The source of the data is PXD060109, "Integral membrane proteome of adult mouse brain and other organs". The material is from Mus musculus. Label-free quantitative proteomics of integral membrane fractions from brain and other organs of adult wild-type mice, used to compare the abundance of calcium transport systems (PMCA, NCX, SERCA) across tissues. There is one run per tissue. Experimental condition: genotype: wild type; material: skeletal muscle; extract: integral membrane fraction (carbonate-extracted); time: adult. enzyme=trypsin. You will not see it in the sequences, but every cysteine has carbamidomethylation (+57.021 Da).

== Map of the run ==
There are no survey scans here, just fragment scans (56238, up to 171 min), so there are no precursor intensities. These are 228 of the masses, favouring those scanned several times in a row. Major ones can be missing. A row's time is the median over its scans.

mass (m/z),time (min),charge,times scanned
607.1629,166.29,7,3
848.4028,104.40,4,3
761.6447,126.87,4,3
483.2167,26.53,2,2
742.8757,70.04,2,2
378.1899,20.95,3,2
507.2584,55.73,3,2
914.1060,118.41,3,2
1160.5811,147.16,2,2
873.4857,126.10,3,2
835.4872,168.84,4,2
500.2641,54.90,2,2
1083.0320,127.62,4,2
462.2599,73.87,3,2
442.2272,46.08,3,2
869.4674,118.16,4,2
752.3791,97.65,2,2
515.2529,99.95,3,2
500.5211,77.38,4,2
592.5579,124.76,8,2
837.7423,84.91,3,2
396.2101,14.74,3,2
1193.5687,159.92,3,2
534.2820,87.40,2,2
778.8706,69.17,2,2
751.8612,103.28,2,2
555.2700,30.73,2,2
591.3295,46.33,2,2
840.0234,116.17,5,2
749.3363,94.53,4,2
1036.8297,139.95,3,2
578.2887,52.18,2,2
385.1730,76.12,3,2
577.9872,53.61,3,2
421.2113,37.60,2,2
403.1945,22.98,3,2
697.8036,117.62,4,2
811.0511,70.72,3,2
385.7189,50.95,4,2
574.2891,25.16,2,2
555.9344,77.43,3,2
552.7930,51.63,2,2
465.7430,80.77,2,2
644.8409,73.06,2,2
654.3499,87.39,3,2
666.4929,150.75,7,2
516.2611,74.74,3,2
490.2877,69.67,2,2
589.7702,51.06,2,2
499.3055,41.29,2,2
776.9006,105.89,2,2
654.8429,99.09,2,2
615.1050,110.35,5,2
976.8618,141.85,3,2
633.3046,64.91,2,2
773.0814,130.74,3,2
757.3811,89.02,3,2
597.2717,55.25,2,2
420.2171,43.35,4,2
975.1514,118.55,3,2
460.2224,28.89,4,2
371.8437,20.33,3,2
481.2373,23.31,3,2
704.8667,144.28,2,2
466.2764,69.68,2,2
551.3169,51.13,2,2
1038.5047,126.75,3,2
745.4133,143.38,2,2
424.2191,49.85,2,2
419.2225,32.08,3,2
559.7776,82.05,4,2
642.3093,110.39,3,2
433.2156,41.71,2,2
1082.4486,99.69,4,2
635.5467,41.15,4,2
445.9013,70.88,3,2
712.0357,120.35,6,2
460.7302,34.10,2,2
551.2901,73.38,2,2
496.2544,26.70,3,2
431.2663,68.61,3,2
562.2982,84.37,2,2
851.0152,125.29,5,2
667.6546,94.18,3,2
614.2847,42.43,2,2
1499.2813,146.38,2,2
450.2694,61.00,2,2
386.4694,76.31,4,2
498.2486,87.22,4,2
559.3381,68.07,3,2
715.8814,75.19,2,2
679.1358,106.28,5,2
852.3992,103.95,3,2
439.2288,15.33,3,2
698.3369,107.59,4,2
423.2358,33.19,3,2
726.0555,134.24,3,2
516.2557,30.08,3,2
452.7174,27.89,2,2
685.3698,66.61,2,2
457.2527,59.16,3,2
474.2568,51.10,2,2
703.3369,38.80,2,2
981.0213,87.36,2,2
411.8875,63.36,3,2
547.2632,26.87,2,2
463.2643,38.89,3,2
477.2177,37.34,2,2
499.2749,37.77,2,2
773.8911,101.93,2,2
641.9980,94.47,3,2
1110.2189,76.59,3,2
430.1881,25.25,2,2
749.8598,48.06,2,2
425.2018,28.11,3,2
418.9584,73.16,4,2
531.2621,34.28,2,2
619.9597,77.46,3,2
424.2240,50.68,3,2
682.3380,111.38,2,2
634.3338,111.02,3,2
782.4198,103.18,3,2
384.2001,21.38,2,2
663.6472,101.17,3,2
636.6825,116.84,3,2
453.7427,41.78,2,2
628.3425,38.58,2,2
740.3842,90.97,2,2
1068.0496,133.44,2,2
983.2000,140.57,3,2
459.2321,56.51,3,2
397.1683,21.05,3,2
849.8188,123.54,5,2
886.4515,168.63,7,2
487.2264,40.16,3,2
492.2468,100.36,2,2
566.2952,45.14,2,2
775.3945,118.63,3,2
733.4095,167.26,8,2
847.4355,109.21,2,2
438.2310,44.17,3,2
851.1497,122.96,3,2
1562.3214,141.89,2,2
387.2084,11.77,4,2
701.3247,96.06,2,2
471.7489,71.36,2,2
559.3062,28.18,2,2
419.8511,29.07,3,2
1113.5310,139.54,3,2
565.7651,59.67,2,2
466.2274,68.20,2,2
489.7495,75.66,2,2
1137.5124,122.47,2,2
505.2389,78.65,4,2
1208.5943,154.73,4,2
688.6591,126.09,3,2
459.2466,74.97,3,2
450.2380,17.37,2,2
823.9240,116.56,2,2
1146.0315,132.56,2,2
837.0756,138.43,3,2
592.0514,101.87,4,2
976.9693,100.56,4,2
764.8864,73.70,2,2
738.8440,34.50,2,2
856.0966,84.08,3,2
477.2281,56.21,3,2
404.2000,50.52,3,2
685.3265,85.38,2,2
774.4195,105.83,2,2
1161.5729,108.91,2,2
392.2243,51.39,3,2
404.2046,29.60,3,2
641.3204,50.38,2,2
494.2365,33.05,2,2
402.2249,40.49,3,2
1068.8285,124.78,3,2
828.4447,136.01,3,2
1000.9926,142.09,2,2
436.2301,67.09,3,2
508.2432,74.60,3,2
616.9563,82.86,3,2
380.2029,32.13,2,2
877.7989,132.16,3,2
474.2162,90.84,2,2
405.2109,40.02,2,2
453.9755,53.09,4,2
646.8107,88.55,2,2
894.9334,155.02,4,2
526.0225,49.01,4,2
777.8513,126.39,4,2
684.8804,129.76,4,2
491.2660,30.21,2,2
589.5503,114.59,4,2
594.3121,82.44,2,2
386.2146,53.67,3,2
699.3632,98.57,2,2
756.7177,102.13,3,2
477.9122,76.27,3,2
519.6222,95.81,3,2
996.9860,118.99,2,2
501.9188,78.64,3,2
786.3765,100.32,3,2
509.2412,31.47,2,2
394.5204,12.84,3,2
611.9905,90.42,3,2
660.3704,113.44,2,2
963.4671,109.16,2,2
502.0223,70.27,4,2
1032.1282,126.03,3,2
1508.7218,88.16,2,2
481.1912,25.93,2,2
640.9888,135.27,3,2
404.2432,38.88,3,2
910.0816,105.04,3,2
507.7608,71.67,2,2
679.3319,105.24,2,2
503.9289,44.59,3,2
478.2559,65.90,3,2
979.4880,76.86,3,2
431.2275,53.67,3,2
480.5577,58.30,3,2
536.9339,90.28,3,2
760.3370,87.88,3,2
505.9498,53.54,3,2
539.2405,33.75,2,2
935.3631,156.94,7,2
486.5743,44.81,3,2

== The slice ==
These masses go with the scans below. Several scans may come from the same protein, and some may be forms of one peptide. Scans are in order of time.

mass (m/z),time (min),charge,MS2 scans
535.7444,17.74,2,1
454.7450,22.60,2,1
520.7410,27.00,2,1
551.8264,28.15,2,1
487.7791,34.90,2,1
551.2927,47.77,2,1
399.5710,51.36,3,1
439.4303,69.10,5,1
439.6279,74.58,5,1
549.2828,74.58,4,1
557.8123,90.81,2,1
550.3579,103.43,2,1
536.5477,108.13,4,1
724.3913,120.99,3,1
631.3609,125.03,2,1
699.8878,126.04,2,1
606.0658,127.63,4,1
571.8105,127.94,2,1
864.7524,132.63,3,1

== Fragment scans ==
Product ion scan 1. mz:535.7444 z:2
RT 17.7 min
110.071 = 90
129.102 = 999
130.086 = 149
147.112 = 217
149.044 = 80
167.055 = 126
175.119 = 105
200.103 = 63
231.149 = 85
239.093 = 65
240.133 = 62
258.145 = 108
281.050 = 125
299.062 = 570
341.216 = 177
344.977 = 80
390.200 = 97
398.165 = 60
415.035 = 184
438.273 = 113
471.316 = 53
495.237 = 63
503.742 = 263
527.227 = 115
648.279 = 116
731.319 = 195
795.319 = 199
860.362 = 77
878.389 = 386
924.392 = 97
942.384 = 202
Proposed peptides:
- KFM(ox)EENEK - 99%
From: B-cell receptor-associated protein 29 (Bcap29, Q61334)
Annotation: {"y1-H2O": 129.102, "y1-NH3": 130.086, "y1": 147.112, "y2-H2O": 258.145, "y3": 390.200, "b6^2": 398.165, "prec-CH4SO^2": 503.742, "prec-NH3^2": 527.227, "y5": 648.279, "y6-CH4SO": 731.319, "b6": 795.319, "y7-CH4SO": 878.389, "b7": 924.392, "y7": 942.384}

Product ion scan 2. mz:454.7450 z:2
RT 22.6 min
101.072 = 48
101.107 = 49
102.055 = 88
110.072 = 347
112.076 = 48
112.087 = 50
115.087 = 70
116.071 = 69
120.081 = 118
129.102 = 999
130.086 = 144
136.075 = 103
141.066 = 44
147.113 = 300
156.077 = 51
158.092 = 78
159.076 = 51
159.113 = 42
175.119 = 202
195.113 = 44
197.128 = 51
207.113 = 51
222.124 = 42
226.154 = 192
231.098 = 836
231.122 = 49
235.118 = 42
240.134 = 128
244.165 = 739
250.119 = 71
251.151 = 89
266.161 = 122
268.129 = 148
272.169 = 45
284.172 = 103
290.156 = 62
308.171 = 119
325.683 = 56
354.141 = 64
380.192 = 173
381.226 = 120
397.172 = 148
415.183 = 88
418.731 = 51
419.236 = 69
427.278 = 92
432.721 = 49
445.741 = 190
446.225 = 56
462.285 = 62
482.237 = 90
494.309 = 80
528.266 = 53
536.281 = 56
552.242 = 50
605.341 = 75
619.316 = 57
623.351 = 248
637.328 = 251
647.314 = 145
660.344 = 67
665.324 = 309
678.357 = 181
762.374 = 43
Proposed peptides:
- (fo)-EKELHPK - 90%
From: NADH:ubiquinone oxidoreductase core subunit V3 (Ndufv3, Q3U422)
Annotation: {"immonium K": 101.107, "immonium E": 102.055, "immonium H": 110.072, "y1-H2O": 129.102, "y1-NH3": 130.086, "y1": 147.113, "y2-H2O": 226.154, "y2": 244.165, "b2-H2O": 268.129, "internal ELH": 380.192, "y3": 381.226, "b3-H2O": 397.172, "b3": 415.183, "prec-H2O^2": 445.741, "y4": 494.309, "b4": 528.266, "y5-H2O": 605.341, "y5": 623.351, "a5": 637.328, "b5-H2O": 647.314, "b5": 665.324, "b6": 762.374}

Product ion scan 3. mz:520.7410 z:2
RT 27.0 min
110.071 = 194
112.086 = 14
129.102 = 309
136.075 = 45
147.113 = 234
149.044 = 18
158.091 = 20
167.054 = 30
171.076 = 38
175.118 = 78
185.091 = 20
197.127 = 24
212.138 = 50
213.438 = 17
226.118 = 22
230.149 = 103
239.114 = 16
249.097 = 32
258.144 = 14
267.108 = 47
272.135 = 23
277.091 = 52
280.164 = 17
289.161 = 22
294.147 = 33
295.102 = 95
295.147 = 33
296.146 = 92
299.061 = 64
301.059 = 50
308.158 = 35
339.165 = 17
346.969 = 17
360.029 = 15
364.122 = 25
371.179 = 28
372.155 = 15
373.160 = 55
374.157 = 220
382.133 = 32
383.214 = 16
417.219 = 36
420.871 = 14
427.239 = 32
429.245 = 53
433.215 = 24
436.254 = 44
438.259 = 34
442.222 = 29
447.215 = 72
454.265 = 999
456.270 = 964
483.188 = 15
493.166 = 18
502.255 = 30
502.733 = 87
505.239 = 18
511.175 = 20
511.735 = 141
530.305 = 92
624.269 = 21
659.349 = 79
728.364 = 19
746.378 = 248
Proposed peptides:
- (fo)-EHSELQNR - 80%
- something unlisted - 20%
From: B-cell receptor-associated protein 29 (Bcap29, Q61334), if the peptide is right
Annotation: {"immonium H": 110.071, "immonium R-NH3": 112.086, "y1-NH3": 158.091, "y1": 175.118, "a2": 267.108, "y2-NH3": 272.135, "b2-H2O": 277.091, "y2": 289.161, "b2": 295.102, "b3-H2O": 364.122, "b3": 382.133, "y3": 417.219, "y7-H2O^2": 433.215, "y7^2": 442.222, "b4-H2O": 493.166, "b4": 511.175, "prec-H2O^2": 511.735, "y4": 530.305, "b5": 624.269, "y5": 659.349, "y6-H2O": 728.364, "y6": 746.378}

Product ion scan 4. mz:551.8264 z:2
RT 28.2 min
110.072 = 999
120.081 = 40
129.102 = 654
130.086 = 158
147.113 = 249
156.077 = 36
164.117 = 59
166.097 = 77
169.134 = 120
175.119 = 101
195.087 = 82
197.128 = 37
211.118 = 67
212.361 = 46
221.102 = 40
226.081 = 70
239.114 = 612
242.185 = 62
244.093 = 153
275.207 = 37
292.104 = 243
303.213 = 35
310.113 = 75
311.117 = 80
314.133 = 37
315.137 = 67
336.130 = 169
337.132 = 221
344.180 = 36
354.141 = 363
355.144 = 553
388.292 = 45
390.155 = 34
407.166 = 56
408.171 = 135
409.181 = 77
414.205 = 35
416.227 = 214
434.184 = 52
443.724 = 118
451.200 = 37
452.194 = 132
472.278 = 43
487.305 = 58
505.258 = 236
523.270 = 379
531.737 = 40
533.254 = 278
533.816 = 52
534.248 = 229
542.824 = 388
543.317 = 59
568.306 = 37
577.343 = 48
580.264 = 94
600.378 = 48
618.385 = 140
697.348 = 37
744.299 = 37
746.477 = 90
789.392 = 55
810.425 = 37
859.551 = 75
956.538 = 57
Proposed peptides:
- ENLKTELKK - 99%
From: B-cell receptor-associated protein 29 (Bcap29, Q61334)
Annotation: {"y1-H2O": 129.102, "y1-NH3": 130.086, "y1": 147.113, "b2-H2O": 226.081, "b2": 244.093, "y2": 275.207, "y3": 388.292, "y8^2": 487.305, "prec-H2O^2": 542.824, "prec-NH3^2": 543.317, "b5-H2O": 568.306, "y5": 618.385, "b6-H2O": 697.348, "y6": 746.477, "b8": 956.538}

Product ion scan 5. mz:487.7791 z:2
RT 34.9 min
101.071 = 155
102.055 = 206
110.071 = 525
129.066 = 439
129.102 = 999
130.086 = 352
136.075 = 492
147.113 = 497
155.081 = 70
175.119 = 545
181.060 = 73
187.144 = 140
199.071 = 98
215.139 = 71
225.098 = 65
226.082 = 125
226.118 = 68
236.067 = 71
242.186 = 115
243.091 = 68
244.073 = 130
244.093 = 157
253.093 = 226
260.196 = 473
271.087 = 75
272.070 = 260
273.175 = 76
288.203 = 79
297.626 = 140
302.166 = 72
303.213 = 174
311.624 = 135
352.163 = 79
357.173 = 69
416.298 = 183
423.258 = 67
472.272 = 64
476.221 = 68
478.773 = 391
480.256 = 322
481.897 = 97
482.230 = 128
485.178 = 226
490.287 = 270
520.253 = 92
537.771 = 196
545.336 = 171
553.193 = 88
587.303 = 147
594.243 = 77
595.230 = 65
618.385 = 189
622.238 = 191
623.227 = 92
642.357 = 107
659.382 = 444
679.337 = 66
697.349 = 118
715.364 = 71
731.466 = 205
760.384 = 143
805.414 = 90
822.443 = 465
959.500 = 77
Compared with scan 4, the neutral mass is about 128.09 Da lighter. The peaks in common include that scan's b2 and y1. Moved by the same mass, divided by the ion's charge: scan 4's y3 to 260.196 (y2 here), y5 to 490.287 (y4 here), y6 to 618.385 (y5 here), y8^2 to 423.258 (y7^2 here).
Proposed peptides:
- ENLKTELK - 99%
From: B-cell receptor-associated protein 29 (Bcap29, Q61334)
Annotation: {"a1": 102.055, "y1-H2O": 129.102, "y1-NH3": 130.086, "y1": 147.113, "b2-H2O": 226.082, "y2-H2O": 242.186, "b2": 244.093, "y2": 260.196, "b3": 357.173, "y7^2": 423.258, "y4-H2O": 472.272, "prec-H2O^2": 478.773, "y4": 490.287, "y5": 618.385, "b6-H2O": 697.349, "b6": 715.364, "y6": 731.466}
Another precursor seems to contribute: QCVDHYNEIKR [z=3] - y1 175.119, y2 303.213, y3 416.298, y4 545.336, y5 659.382, y6 822.443, y7 959.500

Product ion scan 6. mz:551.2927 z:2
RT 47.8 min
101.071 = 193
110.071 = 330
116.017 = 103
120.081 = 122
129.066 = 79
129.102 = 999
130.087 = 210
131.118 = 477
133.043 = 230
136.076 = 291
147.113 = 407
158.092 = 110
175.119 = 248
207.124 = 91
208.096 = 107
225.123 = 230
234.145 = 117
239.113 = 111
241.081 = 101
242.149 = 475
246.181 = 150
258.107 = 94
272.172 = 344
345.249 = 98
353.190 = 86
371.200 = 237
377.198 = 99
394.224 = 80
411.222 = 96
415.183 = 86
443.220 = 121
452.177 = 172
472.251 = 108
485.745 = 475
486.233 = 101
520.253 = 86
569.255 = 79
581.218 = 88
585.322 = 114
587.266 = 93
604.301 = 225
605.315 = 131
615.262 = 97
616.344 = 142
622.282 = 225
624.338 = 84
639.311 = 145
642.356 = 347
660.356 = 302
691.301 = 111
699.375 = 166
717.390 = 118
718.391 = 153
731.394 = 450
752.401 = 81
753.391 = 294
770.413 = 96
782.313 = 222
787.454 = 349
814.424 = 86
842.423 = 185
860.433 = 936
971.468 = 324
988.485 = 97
Proposed peptides:
- IQEAGT(fo)EVVK - 85%
- something unlisted - 15%
From: Malate dehydrogenase, mitochondrial (Mdh2, P08249)
Annotation: {"immonium Q": 101.071, "y1-H2O": 129.102, "y1-NH3": 130.087, "y1": 147.113, "b2-NH3": 225.123, "b2": 242.149, "y2": 246.181, "internal EAG": 258.107, "y3": 345.249, "internal GT(fo)EV": 415.183, "y9-H2O^2": 485.745, "y9-NH3^2": 486.233, "y5-H2O": 585.322, "y6": 660.356, "y7": 731.394, "y8-H2O": 842.423, "y8": 860.433, "y9-NH3": 971.468, "y9": 988.485}

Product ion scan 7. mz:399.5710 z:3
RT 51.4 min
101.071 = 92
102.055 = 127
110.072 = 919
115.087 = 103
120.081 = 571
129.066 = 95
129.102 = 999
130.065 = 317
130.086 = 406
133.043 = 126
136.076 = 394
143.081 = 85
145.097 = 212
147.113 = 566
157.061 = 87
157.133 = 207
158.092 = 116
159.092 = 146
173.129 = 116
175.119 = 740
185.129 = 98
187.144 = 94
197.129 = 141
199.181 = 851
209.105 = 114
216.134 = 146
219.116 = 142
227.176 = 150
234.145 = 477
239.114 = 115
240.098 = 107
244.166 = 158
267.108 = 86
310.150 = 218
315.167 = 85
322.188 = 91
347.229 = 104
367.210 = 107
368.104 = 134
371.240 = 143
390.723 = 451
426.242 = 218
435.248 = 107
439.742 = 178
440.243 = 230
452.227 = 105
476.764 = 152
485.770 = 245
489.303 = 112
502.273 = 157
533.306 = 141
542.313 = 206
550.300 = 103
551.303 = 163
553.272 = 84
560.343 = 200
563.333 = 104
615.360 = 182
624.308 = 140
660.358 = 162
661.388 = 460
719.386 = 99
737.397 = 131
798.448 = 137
Proposed peptides:
- LLTAHTAAALSK - 99%
From: NADH:ubiquinone oxidoreductase core subunit V3 (Ndufv3, Q3U422)
Annotation: {"immonium H": 110.072, "internal AA-CO": 115.087, "y1-H2O": 129.102, "y1-NH3": 130.086, "internal AA": 143.081, "y1": 147.113, "internal AL-CO": 157.133, "internal AL": 185.129, "a2": 199.181, "internal AH": 209.105, "y2-H2O": 216.134, "b2": 227.176, "y2": 234.145, "internal HT": 239.114, "internal TAH": 310.150, "internal TAAA": 315.167, "y3": 347.229, "y8-H2O^2": 390.723, "y9-H2O^2": 426.242, "y9^2": 435.248, "y10-H2O^2": 476.764, "y10^2": 485.770, "y5": 489.303, "y11-H2O^2": 533.306, "y11^2": 542.313, "y6": 560.343, "y7": 661.388, "y8": 798.448}

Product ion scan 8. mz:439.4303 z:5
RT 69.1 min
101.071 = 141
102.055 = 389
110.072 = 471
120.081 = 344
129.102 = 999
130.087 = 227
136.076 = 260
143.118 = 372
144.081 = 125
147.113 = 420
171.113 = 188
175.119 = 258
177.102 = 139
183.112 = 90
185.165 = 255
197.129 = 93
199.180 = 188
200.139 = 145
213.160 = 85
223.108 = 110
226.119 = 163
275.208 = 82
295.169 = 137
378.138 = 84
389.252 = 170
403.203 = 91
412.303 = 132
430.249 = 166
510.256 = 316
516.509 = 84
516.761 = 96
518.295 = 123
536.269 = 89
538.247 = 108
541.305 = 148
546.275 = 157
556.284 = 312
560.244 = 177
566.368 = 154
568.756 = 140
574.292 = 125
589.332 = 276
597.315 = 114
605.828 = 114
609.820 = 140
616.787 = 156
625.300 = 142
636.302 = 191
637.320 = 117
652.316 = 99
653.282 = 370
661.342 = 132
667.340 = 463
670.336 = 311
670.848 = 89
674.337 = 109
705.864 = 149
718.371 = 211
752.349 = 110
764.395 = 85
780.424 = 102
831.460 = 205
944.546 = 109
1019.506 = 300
Proposed peptides:
- LGLRNDNAEEHLLEAENKK - 99%
From: B-cell receptor-associated protein 29 (Bcap29, Q61334)
Annotation: {"immonium E": 102.055, "immonium H": 110.072, "y1-H2O": 129.102, "y1-NH3": 130.087, "a2": 143.118, "y1": 147.113, "b2": 171.113, "y2": 275.208, "y5^2": 295.169, "y3": 389.252, "y4": 518.295, "y9^2": 541.305, "y5": 589.332, "y10-NH3^2": 597.315, "y10^2": 605.828, "b11-NH3^2": 616.787, "b11^2": 625.300, "y16^3": 637.320, "y11-H2O^2": 661.342, "y12^2": 705.864, "y6": 718.371, "y7": 831.460, "y8": 944.546}

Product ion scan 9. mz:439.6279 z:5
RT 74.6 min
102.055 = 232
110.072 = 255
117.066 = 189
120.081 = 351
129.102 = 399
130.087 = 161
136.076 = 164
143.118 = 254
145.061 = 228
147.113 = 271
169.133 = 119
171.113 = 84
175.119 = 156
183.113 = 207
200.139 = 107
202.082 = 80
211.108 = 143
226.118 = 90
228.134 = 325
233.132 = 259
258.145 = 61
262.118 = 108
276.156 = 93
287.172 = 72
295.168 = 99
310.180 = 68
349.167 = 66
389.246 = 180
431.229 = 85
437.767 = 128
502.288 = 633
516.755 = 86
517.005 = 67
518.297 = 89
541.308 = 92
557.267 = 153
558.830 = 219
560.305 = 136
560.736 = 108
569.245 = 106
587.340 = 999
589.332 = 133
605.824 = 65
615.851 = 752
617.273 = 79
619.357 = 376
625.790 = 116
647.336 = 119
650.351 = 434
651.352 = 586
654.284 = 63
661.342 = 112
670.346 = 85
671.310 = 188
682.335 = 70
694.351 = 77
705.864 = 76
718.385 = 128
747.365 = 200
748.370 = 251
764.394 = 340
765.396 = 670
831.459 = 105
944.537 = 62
Compared with scan 8, the neutral mass is about 0.99 Da heavier. Shared peaks include that scan's y5, y5^2, y6, y7, y8, y9^2, y10^2 and y12^2. Moved by the same mass, divided by the ion's charge: that scan's b11^2 to 625.790.
Proposed peptides:
- LGLRNDN(deam)AEEHLLEAENKK - 60%
- LGLRN(deam)DNAEEHLLEAENKK - 35%
From: B-cell receptor-associated protein 29 (Bcap29, Q61334)
Annotation (top candidate): {"immonium E": 102.055, "immonium H": 110.072, "y1-H2O": 129.102, "y1-NH3": 130.087, "a2": 143.118, "y1": 147.113, "b2": 171.113, "y5^2": 295.168, "y3": 389.246, "y4": 518.297, "y9^2": 541.308, "b10^2": 557.267, "y5": 589.332, "y10^2": 605.824, "b11-NH3^2": 617.273, "b11^2": 625.790, "b6-H2O": 651.352, "y11-H2O^2": 661.342, "y11^2": 670.346, "b12^2": 682.335, "y18^3": 694.351, "y12^2": 705.864, "y6": 718.385, "y7": 831.459, "y8": 944.537}

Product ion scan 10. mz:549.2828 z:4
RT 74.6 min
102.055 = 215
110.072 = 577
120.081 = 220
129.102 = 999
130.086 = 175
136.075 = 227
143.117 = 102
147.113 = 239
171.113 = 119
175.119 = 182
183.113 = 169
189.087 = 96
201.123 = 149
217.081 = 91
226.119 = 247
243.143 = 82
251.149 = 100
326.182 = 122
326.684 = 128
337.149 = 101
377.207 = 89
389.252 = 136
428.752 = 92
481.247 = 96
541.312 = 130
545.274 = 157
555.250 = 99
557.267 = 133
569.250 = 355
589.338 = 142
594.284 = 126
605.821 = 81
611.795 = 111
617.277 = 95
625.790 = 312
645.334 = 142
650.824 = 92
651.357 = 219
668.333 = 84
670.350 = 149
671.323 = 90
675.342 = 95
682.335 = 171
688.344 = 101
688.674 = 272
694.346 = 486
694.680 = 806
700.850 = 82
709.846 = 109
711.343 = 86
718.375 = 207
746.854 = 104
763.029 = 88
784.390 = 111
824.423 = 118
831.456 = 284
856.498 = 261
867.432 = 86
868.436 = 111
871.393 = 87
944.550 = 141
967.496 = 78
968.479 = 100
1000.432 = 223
Relative to scan 8, this peptide measures about 0.99 Da heavier. Recurring here: that scan's y1, y3, y5, y6, y7, y8, y9^2 and y10^2. Shifted by that mass, divided by the ion's charge: that scan's b11^2 to 625.790.
Proposed peptides:
- LGLRN(deam)DNAEEHLLEAENKK - 70%
- LGLRNDN(deam)AEEHLLEAENKK - 25%
From: B-cell receptor-associated protein 29 (Bcap29, Q61334)
Annotation (top candidate): {"immonium E": 102.055, "immonium H": 110.072, "y1-H2O": 129.102, "y1-NH3": 130.086, "a2": 143.117, "y1": 147.113, "b2": 171.113, "y3": 389.252, "y9^2": 541.312, "b10^2": 557.267, "y5": 589.338, "y10^2": 605.821, "b11-NH3^2": 617.277, "b11^2": 625.790, "b6": 670.350, "y17^3": 675.342, "b12^2": 682.335, "y18^3": 694.346, "y18^3 13C": 694.680, "y6": 718.375, "b7": 784.390, "y7": 831.456, "y8": 944.550}

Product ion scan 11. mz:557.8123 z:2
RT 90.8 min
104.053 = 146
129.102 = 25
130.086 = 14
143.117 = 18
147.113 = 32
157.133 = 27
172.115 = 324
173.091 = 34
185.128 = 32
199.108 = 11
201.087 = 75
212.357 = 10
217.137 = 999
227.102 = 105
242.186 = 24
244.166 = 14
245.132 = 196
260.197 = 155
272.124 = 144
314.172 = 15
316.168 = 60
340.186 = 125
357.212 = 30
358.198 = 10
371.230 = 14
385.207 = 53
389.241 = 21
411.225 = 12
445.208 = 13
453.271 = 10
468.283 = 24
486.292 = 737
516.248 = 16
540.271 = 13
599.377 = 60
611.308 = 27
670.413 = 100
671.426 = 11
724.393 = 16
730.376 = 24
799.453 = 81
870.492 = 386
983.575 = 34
Proposed peptides:
- MIAEAIPELK - 99%
From: Malate dehydrogenase, mitochondrial (Mdh2, P08249)
Annotation: {"immonium M": 104.053, "y1-H2O": 129.102, "y1-NH3": 130.086, "y1": 147.113, "internal IA-CO": 157.133, "internal AE-CO": 173.091, "internal IA": 185.128, "internal PE-CO": 199.108, "internal AE": 201.087, "a2": 217.137, "internal PE": 227.102, "y2-H2O": 242.186, "b2": 245.132, "y2": 260.197, "internal AEA": 272.124, "internal IAE": 314.172, "b3": 316.168, "internal IPE": 340.186, "y3-H2O": 371.230, "internal IAEA": 385.207, "y3": 389.241, "internal EAIP": 411.225, "b4": 445.208, "internal IPEL": 453.271, "y4-H2O": 468.283, "y4": 486.292, "b5": 516.248, "y5": 599.377, "y6": 670.413, "y7": 799.453, "y8": 870.492, "y9": 983.575}

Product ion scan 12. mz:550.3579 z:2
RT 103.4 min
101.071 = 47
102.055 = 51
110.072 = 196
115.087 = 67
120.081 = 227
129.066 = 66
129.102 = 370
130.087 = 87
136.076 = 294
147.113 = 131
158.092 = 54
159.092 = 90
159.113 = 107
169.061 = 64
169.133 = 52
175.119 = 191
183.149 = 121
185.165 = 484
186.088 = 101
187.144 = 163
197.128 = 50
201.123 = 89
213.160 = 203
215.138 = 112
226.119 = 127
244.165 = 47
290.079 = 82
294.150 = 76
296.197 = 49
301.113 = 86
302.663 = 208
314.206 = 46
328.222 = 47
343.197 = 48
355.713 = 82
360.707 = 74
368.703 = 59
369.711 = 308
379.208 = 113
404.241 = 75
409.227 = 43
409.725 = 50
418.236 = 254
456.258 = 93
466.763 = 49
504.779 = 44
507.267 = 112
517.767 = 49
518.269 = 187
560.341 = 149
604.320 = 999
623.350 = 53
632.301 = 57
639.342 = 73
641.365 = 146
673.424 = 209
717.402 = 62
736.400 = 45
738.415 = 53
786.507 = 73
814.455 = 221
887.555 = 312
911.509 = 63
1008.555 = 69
Proposed peptides:
- LVTLITQLAK - 99%
From: B-cell receptor-associated protein 29 (Bcap29, Q61334)
Annotation: {"immonium Q": 101.071, "y1-H2O": 129.102, "y1-NH3": 130.087, "y1": 147.113, "a2": 185.165, "y2-NH3": 201.123, "b2": 213.160, "b3-H2O": 296.197, "b3": 314.206, "internal TLI": 328.222, "internal ITQ": 343.197, "y5": 560.341, "y6": 673.424, "y7": 786.507, "y8": 887.555}
Another precursor seems to contribute: GQDIKVPPPLPQFGR [z=3] - y1 175.119, b2 186.088, b3 301.113, y3 379.208, y4 507.267, y5 604.320, b6 641.365, y6 717.402, b7 738.415, y7 814.455, y8 911.509, y9 1008.555

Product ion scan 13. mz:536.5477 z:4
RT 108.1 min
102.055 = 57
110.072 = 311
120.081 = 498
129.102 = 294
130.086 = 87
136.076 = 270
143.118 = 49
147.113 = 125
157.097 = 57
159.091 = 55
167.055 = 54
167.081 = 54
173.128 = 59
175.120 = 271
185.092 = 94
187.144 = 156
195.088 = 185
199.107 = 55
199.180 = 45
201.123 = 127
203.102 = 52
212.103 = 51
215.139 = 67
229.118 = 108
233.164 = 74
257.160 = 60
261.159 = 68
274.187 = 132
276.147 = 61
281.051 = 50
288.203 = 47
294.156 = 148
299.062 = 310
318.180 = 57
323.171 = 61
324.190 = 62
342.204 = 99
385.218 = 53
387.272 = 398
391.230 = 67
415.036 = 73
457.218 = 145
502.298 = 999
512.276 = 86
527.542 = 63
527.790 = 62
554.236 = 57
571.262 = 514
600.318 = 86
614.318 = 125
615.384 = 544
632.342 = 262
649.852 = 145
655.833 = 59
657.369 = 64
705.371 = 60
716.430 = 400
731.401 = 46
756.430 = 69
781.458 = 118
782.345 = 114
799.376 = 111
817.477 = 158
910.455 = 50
Proposed peptides:
- HGVYNPNKIFGVTTLDIVR - 99%
From: Malate dehydrogenase, mitochondrial (Mdh2, P08249)
Annotation: {"immonium H": 110.072, "immonium F": 120.081, "internal GV-CO": 129.102, "immonium Y": 136.076, "internal GV": 157.097, "internal VT-CO": 173.128, "y1": 175.120, "internal TT-H2O": 185.092, "internal TL-CO": 187.144, "b2": 195.088, "internal VT": 201.123, "internal TT": 203.102, "internal NP": 212.103, "internal TL": 215.139, "internal LD": 229.118, "internal IF-CO": 233.164, "y2-NH3": 257.160, "internal IF": 261.159, "y2": 274.187, "b3-H2O": 276.147, "b3": 294.156, "internal IFG": 318.180, "internal LDI": 342.204, "y3": 387.272, "b4": 457.218, "y4": 502.298, "b9^2": 512.276, "b5-NH3": 554.236, "b5": 571.262, "b11^2": 614.318, "y5": 615.384, "internal PNKIFG": 657.369, "b13-H2O^2": 705.371, "y6": 716.430, "y7": 817.477, "b8": 910.455}

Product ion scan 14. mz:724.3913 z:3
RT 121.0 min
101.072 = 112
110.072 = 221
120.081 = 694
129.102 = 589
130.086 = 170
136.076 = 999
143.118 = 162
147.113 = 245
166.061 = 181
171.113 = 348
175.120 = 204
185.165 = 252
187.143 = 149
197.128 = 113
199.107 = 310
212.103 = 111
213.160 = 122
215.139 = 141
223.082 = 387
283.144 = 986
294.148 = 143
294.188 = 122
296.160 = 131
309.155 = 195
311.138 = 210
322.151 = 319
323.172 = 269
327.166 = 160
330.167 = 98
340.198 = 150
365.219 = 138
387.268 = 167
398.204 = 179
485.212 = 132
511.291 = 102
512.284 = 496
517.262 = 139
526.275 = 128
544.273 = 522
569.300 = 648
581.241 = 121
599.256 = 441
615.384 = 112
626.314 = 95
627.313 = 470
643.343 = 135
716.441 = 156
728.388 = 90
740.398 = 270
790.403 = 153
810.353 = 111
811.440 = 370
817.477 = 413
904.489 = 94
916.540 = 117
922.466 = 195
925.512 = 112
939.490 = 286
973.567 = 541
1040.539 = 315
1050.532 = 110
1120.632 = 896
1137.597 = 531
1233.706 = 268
Against scan 13, this peptide measures about 27.99 Da heavier. Shared peaks include that scan's y1, y3, y5, y6 and y7. Moved by the same mass, divided by the ion's charge: that scan's b2 to 223.082, b3 to 322.151, b4 to 485.212, b5 to 599.256, b9^2 to 526.275.
Proposed peptides:
- (fo)-HGVYNPNKIFGVTTLDIVR - 85%
- something unlisted - 15%
From: Malate dehydrogenase, mitochondrial (Mdh2, P08249)
Annotation: {"immonium H": 110.072, "immonium F": 120.081, "immonium Y": 136.076, "b1": 166.061, "y1": 175.120, "b2": 223.082, "b3": 322.151, "internal TLD": 330.167, "internal PNK": 340.198, "y3": 387.268, "b4": 485.212, "b9-H2O^2": 517.262, "b9^2": 526.275, "b5-H2O": 581.241, "b5": 599.256, "y5": 615.384, "y6": 716.441, "b7": 810.353, "y7": 817.477, "y8": 916.540, "y16^2": 925.512, "y9": 973.567, "y10": 1120.632, "y11": 1233.706}

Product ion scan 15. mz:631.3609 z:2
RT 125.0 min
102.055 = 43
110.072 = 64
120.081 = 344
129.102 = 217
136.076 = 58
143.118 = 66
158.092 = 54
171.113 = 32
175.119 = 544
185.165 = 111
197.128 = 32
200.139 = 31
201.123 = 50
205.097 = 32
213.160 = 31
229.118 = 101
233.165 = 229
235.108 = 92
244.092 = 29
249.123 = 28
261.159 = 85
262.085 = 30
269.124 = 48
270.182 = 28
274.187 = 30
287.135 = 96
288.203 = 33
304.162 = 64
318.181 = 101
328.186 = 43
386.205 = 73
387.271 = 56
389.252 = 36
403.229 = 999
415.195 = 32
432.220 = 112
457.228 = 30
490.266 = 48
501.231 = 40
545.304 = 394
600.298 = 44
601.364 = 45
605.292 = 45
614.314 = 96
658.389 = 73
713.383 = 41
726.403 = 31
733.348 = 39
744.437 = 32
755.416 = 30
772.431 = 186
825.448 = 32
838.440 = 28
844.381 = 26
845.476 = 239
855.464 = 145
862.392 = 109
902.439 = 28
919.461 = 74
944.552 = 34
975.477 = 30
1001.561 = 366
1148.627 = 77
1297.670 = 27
Against scan 13, this peptide measures about 881.45 Da lighter. The peaks in common include that scan's y1, y2 and y3.
Proposed peptides:
- IFGVTT(fo)LDIVR - 80%
- IFGVT(fo)TLDIVR - 10%
- something unlisted - 10%
From: Malate dehydrogenase, mitochondrial (Mdh2, P08249)
Annotation (top candidate): {"immonium F": 120.081, "y1-NH3": 158.092, "y1": 175.119, "a2": 233.165, "b2": 261.159, "y2": 274.187, "b3": 318.181, "internal DIV": 328.186, "y3": 387.271, "y7": 845.476, "y9": 1001.561, "y10": 1148.627}

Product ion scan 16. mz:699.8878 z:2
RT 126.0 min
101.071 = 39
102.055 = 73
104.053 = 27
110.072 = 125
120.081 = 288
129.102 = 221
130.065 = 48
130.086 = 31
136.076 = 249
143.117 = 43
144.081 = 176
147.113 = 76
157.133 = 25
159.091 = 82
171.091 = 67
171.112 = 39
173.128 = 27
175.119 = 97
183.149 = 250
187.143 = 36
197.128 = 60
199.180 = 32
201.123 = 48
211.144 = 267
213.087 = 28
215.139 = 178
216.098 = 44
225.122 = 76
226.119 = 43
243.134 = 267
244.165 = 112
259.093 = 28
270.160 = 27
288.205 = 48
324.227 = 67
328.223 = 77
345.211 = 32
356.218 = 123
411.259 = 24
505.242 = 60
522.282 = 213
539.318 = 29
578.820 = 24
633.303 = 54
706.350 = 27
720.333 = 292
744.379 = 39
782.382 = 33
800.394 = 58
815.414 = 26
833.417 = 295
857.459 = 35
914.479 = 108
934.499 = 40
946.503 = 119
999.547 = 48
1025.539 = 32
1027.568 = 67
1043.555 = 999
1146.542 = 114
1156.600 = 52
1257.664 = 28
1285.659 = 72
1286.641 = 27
Proposed peptides:
- (fo)-TIIPLISQCTPK - 80%
- T(fo)IIPLISQCTPK - 5%
- something unlisted - 15%
From: Malate dehydrogenase, mitochondrial (Mdh2, P08249)
Annotation (top candidate): {"immonium Q": 101.071, "a1": 102.055, "y1-H2O": 129.102, "y1-NH3": 130.086, "y1": 147.113, "internal IS-CO": 173.128, "internal IP-CO": 183.149, "internal IS": 201.123, "internal IP": 211.144, "a2": 215.139, "internal SQ": 216.098, "b2-H2O": 225.122, "b2": 243.134, "y2": 244.165, "internal IIP": 324.227, "a3": 328.223, "y3": 345.211, "b3": 356.218, "internal PLIS": 411.259, "y4": 505.242, "y9^2": 522.282, "internal PLISQ": 539.318, "y10^2": 578.820, "y5": 633.303, "y6": 720.333, "y7-H2O": 815.414, "y7": 833.417, "y8": 946.503, "y9-H2O": 1025.539, "y9": 1043.555}

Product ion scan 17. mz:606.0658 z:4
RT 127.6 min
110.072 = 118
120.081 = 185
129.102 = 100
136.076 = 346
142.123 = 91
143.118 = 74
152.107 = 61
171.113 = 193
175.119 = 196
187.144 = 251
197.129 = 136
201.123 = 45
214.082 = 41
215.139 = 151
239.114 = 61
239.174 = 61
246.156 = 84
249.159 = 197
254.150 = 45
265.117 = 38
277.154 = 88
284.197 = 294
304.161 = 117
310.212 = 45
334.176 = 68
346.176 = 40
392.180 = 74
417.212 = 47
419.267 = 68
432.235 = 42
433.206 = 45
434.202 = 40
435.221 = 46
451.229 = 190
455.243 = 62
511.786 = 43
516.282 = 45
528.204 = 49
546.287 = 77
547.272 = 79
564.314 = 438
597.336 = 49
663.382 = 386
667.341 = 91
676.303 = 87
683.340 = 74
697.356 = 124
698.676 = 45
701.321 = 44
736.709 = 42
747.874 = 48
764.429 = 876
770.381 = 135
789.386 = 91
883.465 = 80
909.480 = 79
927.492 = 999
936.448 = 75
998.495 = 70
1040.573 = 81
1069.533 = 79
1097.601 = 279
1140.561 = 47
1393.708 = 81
Proposed peptides:
- LTLYDIAHTPGVAADLSHIET(fo)R - 90%
From: Malate dehydrogenase, mitochondrial (Mdh2, P08249)
Annotation: {"immonium H": 110.072, "immonium Y": 136.076, "internal VA-CO": 143.118, "internal VA": 171.113, "y1": 175.119, "a2": 187.144, "b2-H2O": 197.129, "internal LS": 201.123, "b2": 215.139, "internal HT": 239.114, "internal LY-CO": 249.159, "internal PGV": 254.150, "internal LY": 277.154, "y2": 304.161, "b3-H2O": 310.212, "internal LYD": 392.180, "y3": 433.206, "b8-H2O^2": 455.243, "y4": 546.287, "y5": 683.340, "y13^2": 697.356, "y19^3": 698.676, "y14^2": 747.874, "y6": 770.381, "y7": 883.465, "b8-H2O": 909.480, "b8": 927.492, "y8": 998.495, "y9": 1069.533, "y10": 1140.561, "y13": 1393.708}

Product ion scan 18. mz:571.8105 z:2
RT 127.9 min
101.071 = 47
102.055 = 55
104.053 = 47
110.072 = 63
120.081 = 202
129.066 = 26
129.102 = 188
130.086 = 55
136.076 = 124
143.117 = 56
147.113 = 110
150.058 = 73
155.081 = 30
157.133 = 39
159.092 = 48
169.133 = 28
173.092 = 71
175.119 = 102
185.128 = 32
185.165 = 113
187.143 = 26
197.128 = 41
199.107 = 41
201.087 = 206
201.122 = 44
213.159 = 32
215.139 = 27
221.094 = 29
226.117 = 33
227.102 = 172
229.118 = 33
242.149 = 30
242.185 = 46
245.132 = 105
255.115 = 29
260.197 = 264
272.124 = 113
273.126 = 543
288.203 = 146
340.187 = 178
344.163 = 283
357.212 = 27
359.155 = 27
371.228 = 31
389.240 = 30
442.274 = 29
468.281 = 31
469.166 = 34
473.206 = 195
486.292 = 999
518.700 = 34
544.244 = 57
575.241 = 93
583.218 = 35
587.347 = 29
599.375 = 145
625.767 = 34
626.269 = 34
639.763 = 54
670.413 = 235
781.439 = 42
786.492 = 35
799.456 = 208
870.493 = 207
Relative to scan 11, the neutral mass is about 28.00 Da heavier. The peaks in common include that scan's y1, y2, y3, y4, y5, y6, y7 and y8. Shifted by that mass: that scan's b2 to 273.126, b3 to 344.163, b4 to 473.206, b5 to 544.244.
Proposed peptides:
- (fo)-MIAEAIPELK - 85%
- something unlisted - 15%
From: Malate dehydrogenase, mitochondrial (Mdh2, P08249)
Annotation: {"immonium E": 102.055, "immonium M": 104.053, "y1-H2O": 129.102, "y1-NH3": 130.086, "y1": 147.113, "internal IA-CO": 157.133, "internal AE-CO": 173.092, "internal IA": 185.128, "internal PE-CO": 199.107, "internal AE": 201.087, "internal PE": 227.102, "y2-H2O": 242.185, "a2": 245.132, "b2-H2O": 255.115, "y2": 260.197, "internal AEA": 272.124, "b2": 273.126, "internal IPE": 340.187, "b3": 344.163, "y3-H2O": 371.228, "y3": 389.240, "y4-H2O": 468.281, "b4": 473.206, "y4": 486.292, "b5": 544.244, "y5": 599.375, "y6": 670.413, "y7-H2O": 781.439, "y7": 799.456, "y8": 870.493}

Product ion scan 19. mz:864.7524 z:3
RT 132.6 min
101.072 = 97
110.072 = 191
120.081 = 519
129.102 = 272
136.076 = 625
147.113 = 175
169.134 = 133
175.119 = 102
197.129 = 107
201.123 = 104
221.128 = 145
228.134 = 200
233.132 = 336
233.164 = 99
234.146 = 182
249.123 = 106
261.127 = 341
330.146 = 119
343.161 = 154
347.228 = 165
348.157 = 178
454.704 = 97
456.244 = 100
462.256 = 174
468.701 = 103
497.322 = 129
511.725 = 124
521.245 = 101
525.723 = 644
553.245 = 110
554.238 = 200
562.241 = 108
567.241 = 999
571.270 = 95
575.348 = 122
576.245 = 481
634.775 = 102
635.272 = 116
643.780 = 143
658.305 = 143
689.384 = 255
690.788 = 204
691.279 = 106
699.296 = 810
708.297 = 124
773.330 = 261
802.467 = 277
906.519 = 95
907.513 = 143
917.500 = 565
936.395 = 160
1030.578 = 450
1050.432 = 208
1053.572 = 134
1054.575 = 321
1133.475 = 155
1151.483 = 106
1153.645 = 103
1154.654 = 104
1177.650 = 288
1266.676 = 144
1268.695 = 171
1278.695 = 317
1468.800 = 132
Proposed peptides:
- (fo)-NLQHHDYNTYTFLDLNLDLSK - 55%
- something unlisted - 45%
From: NADH:ubiquinone oxidoreductase core subunit V3 (Ndufv3, Q3U422), if the peptide is right
Annotation: {"immonium Q": 101.072, "immonium H": 110.072, "immonium F": 120.081, "y1-H2O": 129.102, "immonium Y": 136.076, "y1": 147.113, "internal LS": 201.123, "internal TF-CO": 221.128, "a2": 228.134, "y2": 234.146, "internal TF": 249.123, "b4^2": 261.127, "internal DLN": 343.161, "y3": 347.228, "internal LDLN": 456.244, "y4": 462.256, "b7^2": 468.701, "b4": 521.245, "b8^2": 525.723, "b9-H2O^2": 567.241, "b9^2": 576.245, "b5": 658.305, "y6": 689.384, "b11-H2O^2": 699.296, "b11^2": 708.297, "b6": 773.330, "y7": 802.467, "y8": 917.500, "b7": 936.395, "y9": 1030.578, "b8": 1050.432, "b9-H2O": 1133.475, "b9": 1151.483, "y10": 1177.650, "y11": 1278.695}

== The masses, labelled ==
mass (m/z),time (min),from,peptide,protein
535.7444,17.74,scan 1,KFM(ox)EENEK,Bcap29
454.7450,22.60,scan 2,(fo)-EKELHPK,Ndufv3
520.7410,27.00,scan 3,(fo)-EHSELQNR (uncertain),"Bcap29, if the peptide is right"
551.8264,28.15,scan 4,ENLKTELKK,Bcap29
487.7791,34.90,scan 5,ENLKTELK,Bcap29
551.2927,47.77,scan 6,IQEAGT(fo)EVVK,Mdh2
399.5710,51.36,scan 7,LLTAHTAAALSK,Ndufv3
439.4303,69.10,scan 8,LGLRNDNAEEHLLEAENKK,Bcap29
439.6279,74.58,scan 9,LGLRNDN(deam)AEEHLLEAENKK (site uncertain),Bcap29
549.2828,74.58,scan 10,LGLRN(deam)DNAEEHLLEAENKK (site uncertain),Bcap29
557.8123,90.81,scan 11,MIAEAIPELK,Mdh2
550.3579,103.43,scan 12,LVTLITQLAK,Bcap29
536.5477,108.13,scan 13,HGVYNPNKIFGVTTLDIVR,Mdh2
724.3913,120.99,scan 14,(fo)-HGVYNPNKIFGVTTLDIVR,Mdh2
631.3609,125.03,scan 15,IFGVTT(fo)LDIVR (site uncertain),Mdh2
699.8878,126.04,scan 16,(fo)-TIIPLISQCTPK (site uncertain),Mdh2
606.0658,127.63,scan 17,LTLYDIAHTPGVAADLSHIET(fo)R,Mdh2
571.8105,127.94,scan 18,(fo)-MIAEAIPELK,Mdh2
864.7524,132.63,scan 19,(fo)-NLQHHDYNTYTFLDLNLDLSK (uncertain),"Ndufv3, if the peptide is right"

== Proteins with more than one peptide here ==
- Scans 1, 4, 5, 8, 9, 10 and 12: 5 peptides of B-cell receptor-associated protein 29 (Bcap29, Q61334). These scans cover residues 120-129, 150-157, 160-178 and 184-192 of its 240 residues. Scan 3 may belong here too.
- Scans 2 and 7: 2 peptides of NADH:ubiquinone oxidoreductase core subunit V3 (Ndufv3, Q3U422). These scans cover residues 45-51 and 67-78 of its 468 residues. Scan 19 may belong here too.
- Scans 6, 11, 13, 14, 15, 16, 17 and 18: 6 peptides of Malate dehydrogenase, mitochondrial (Mdh2, P08249). These scans cover residues 53-74, 158-176, 204-215, 230-239 and 315-324 of its 338 residues.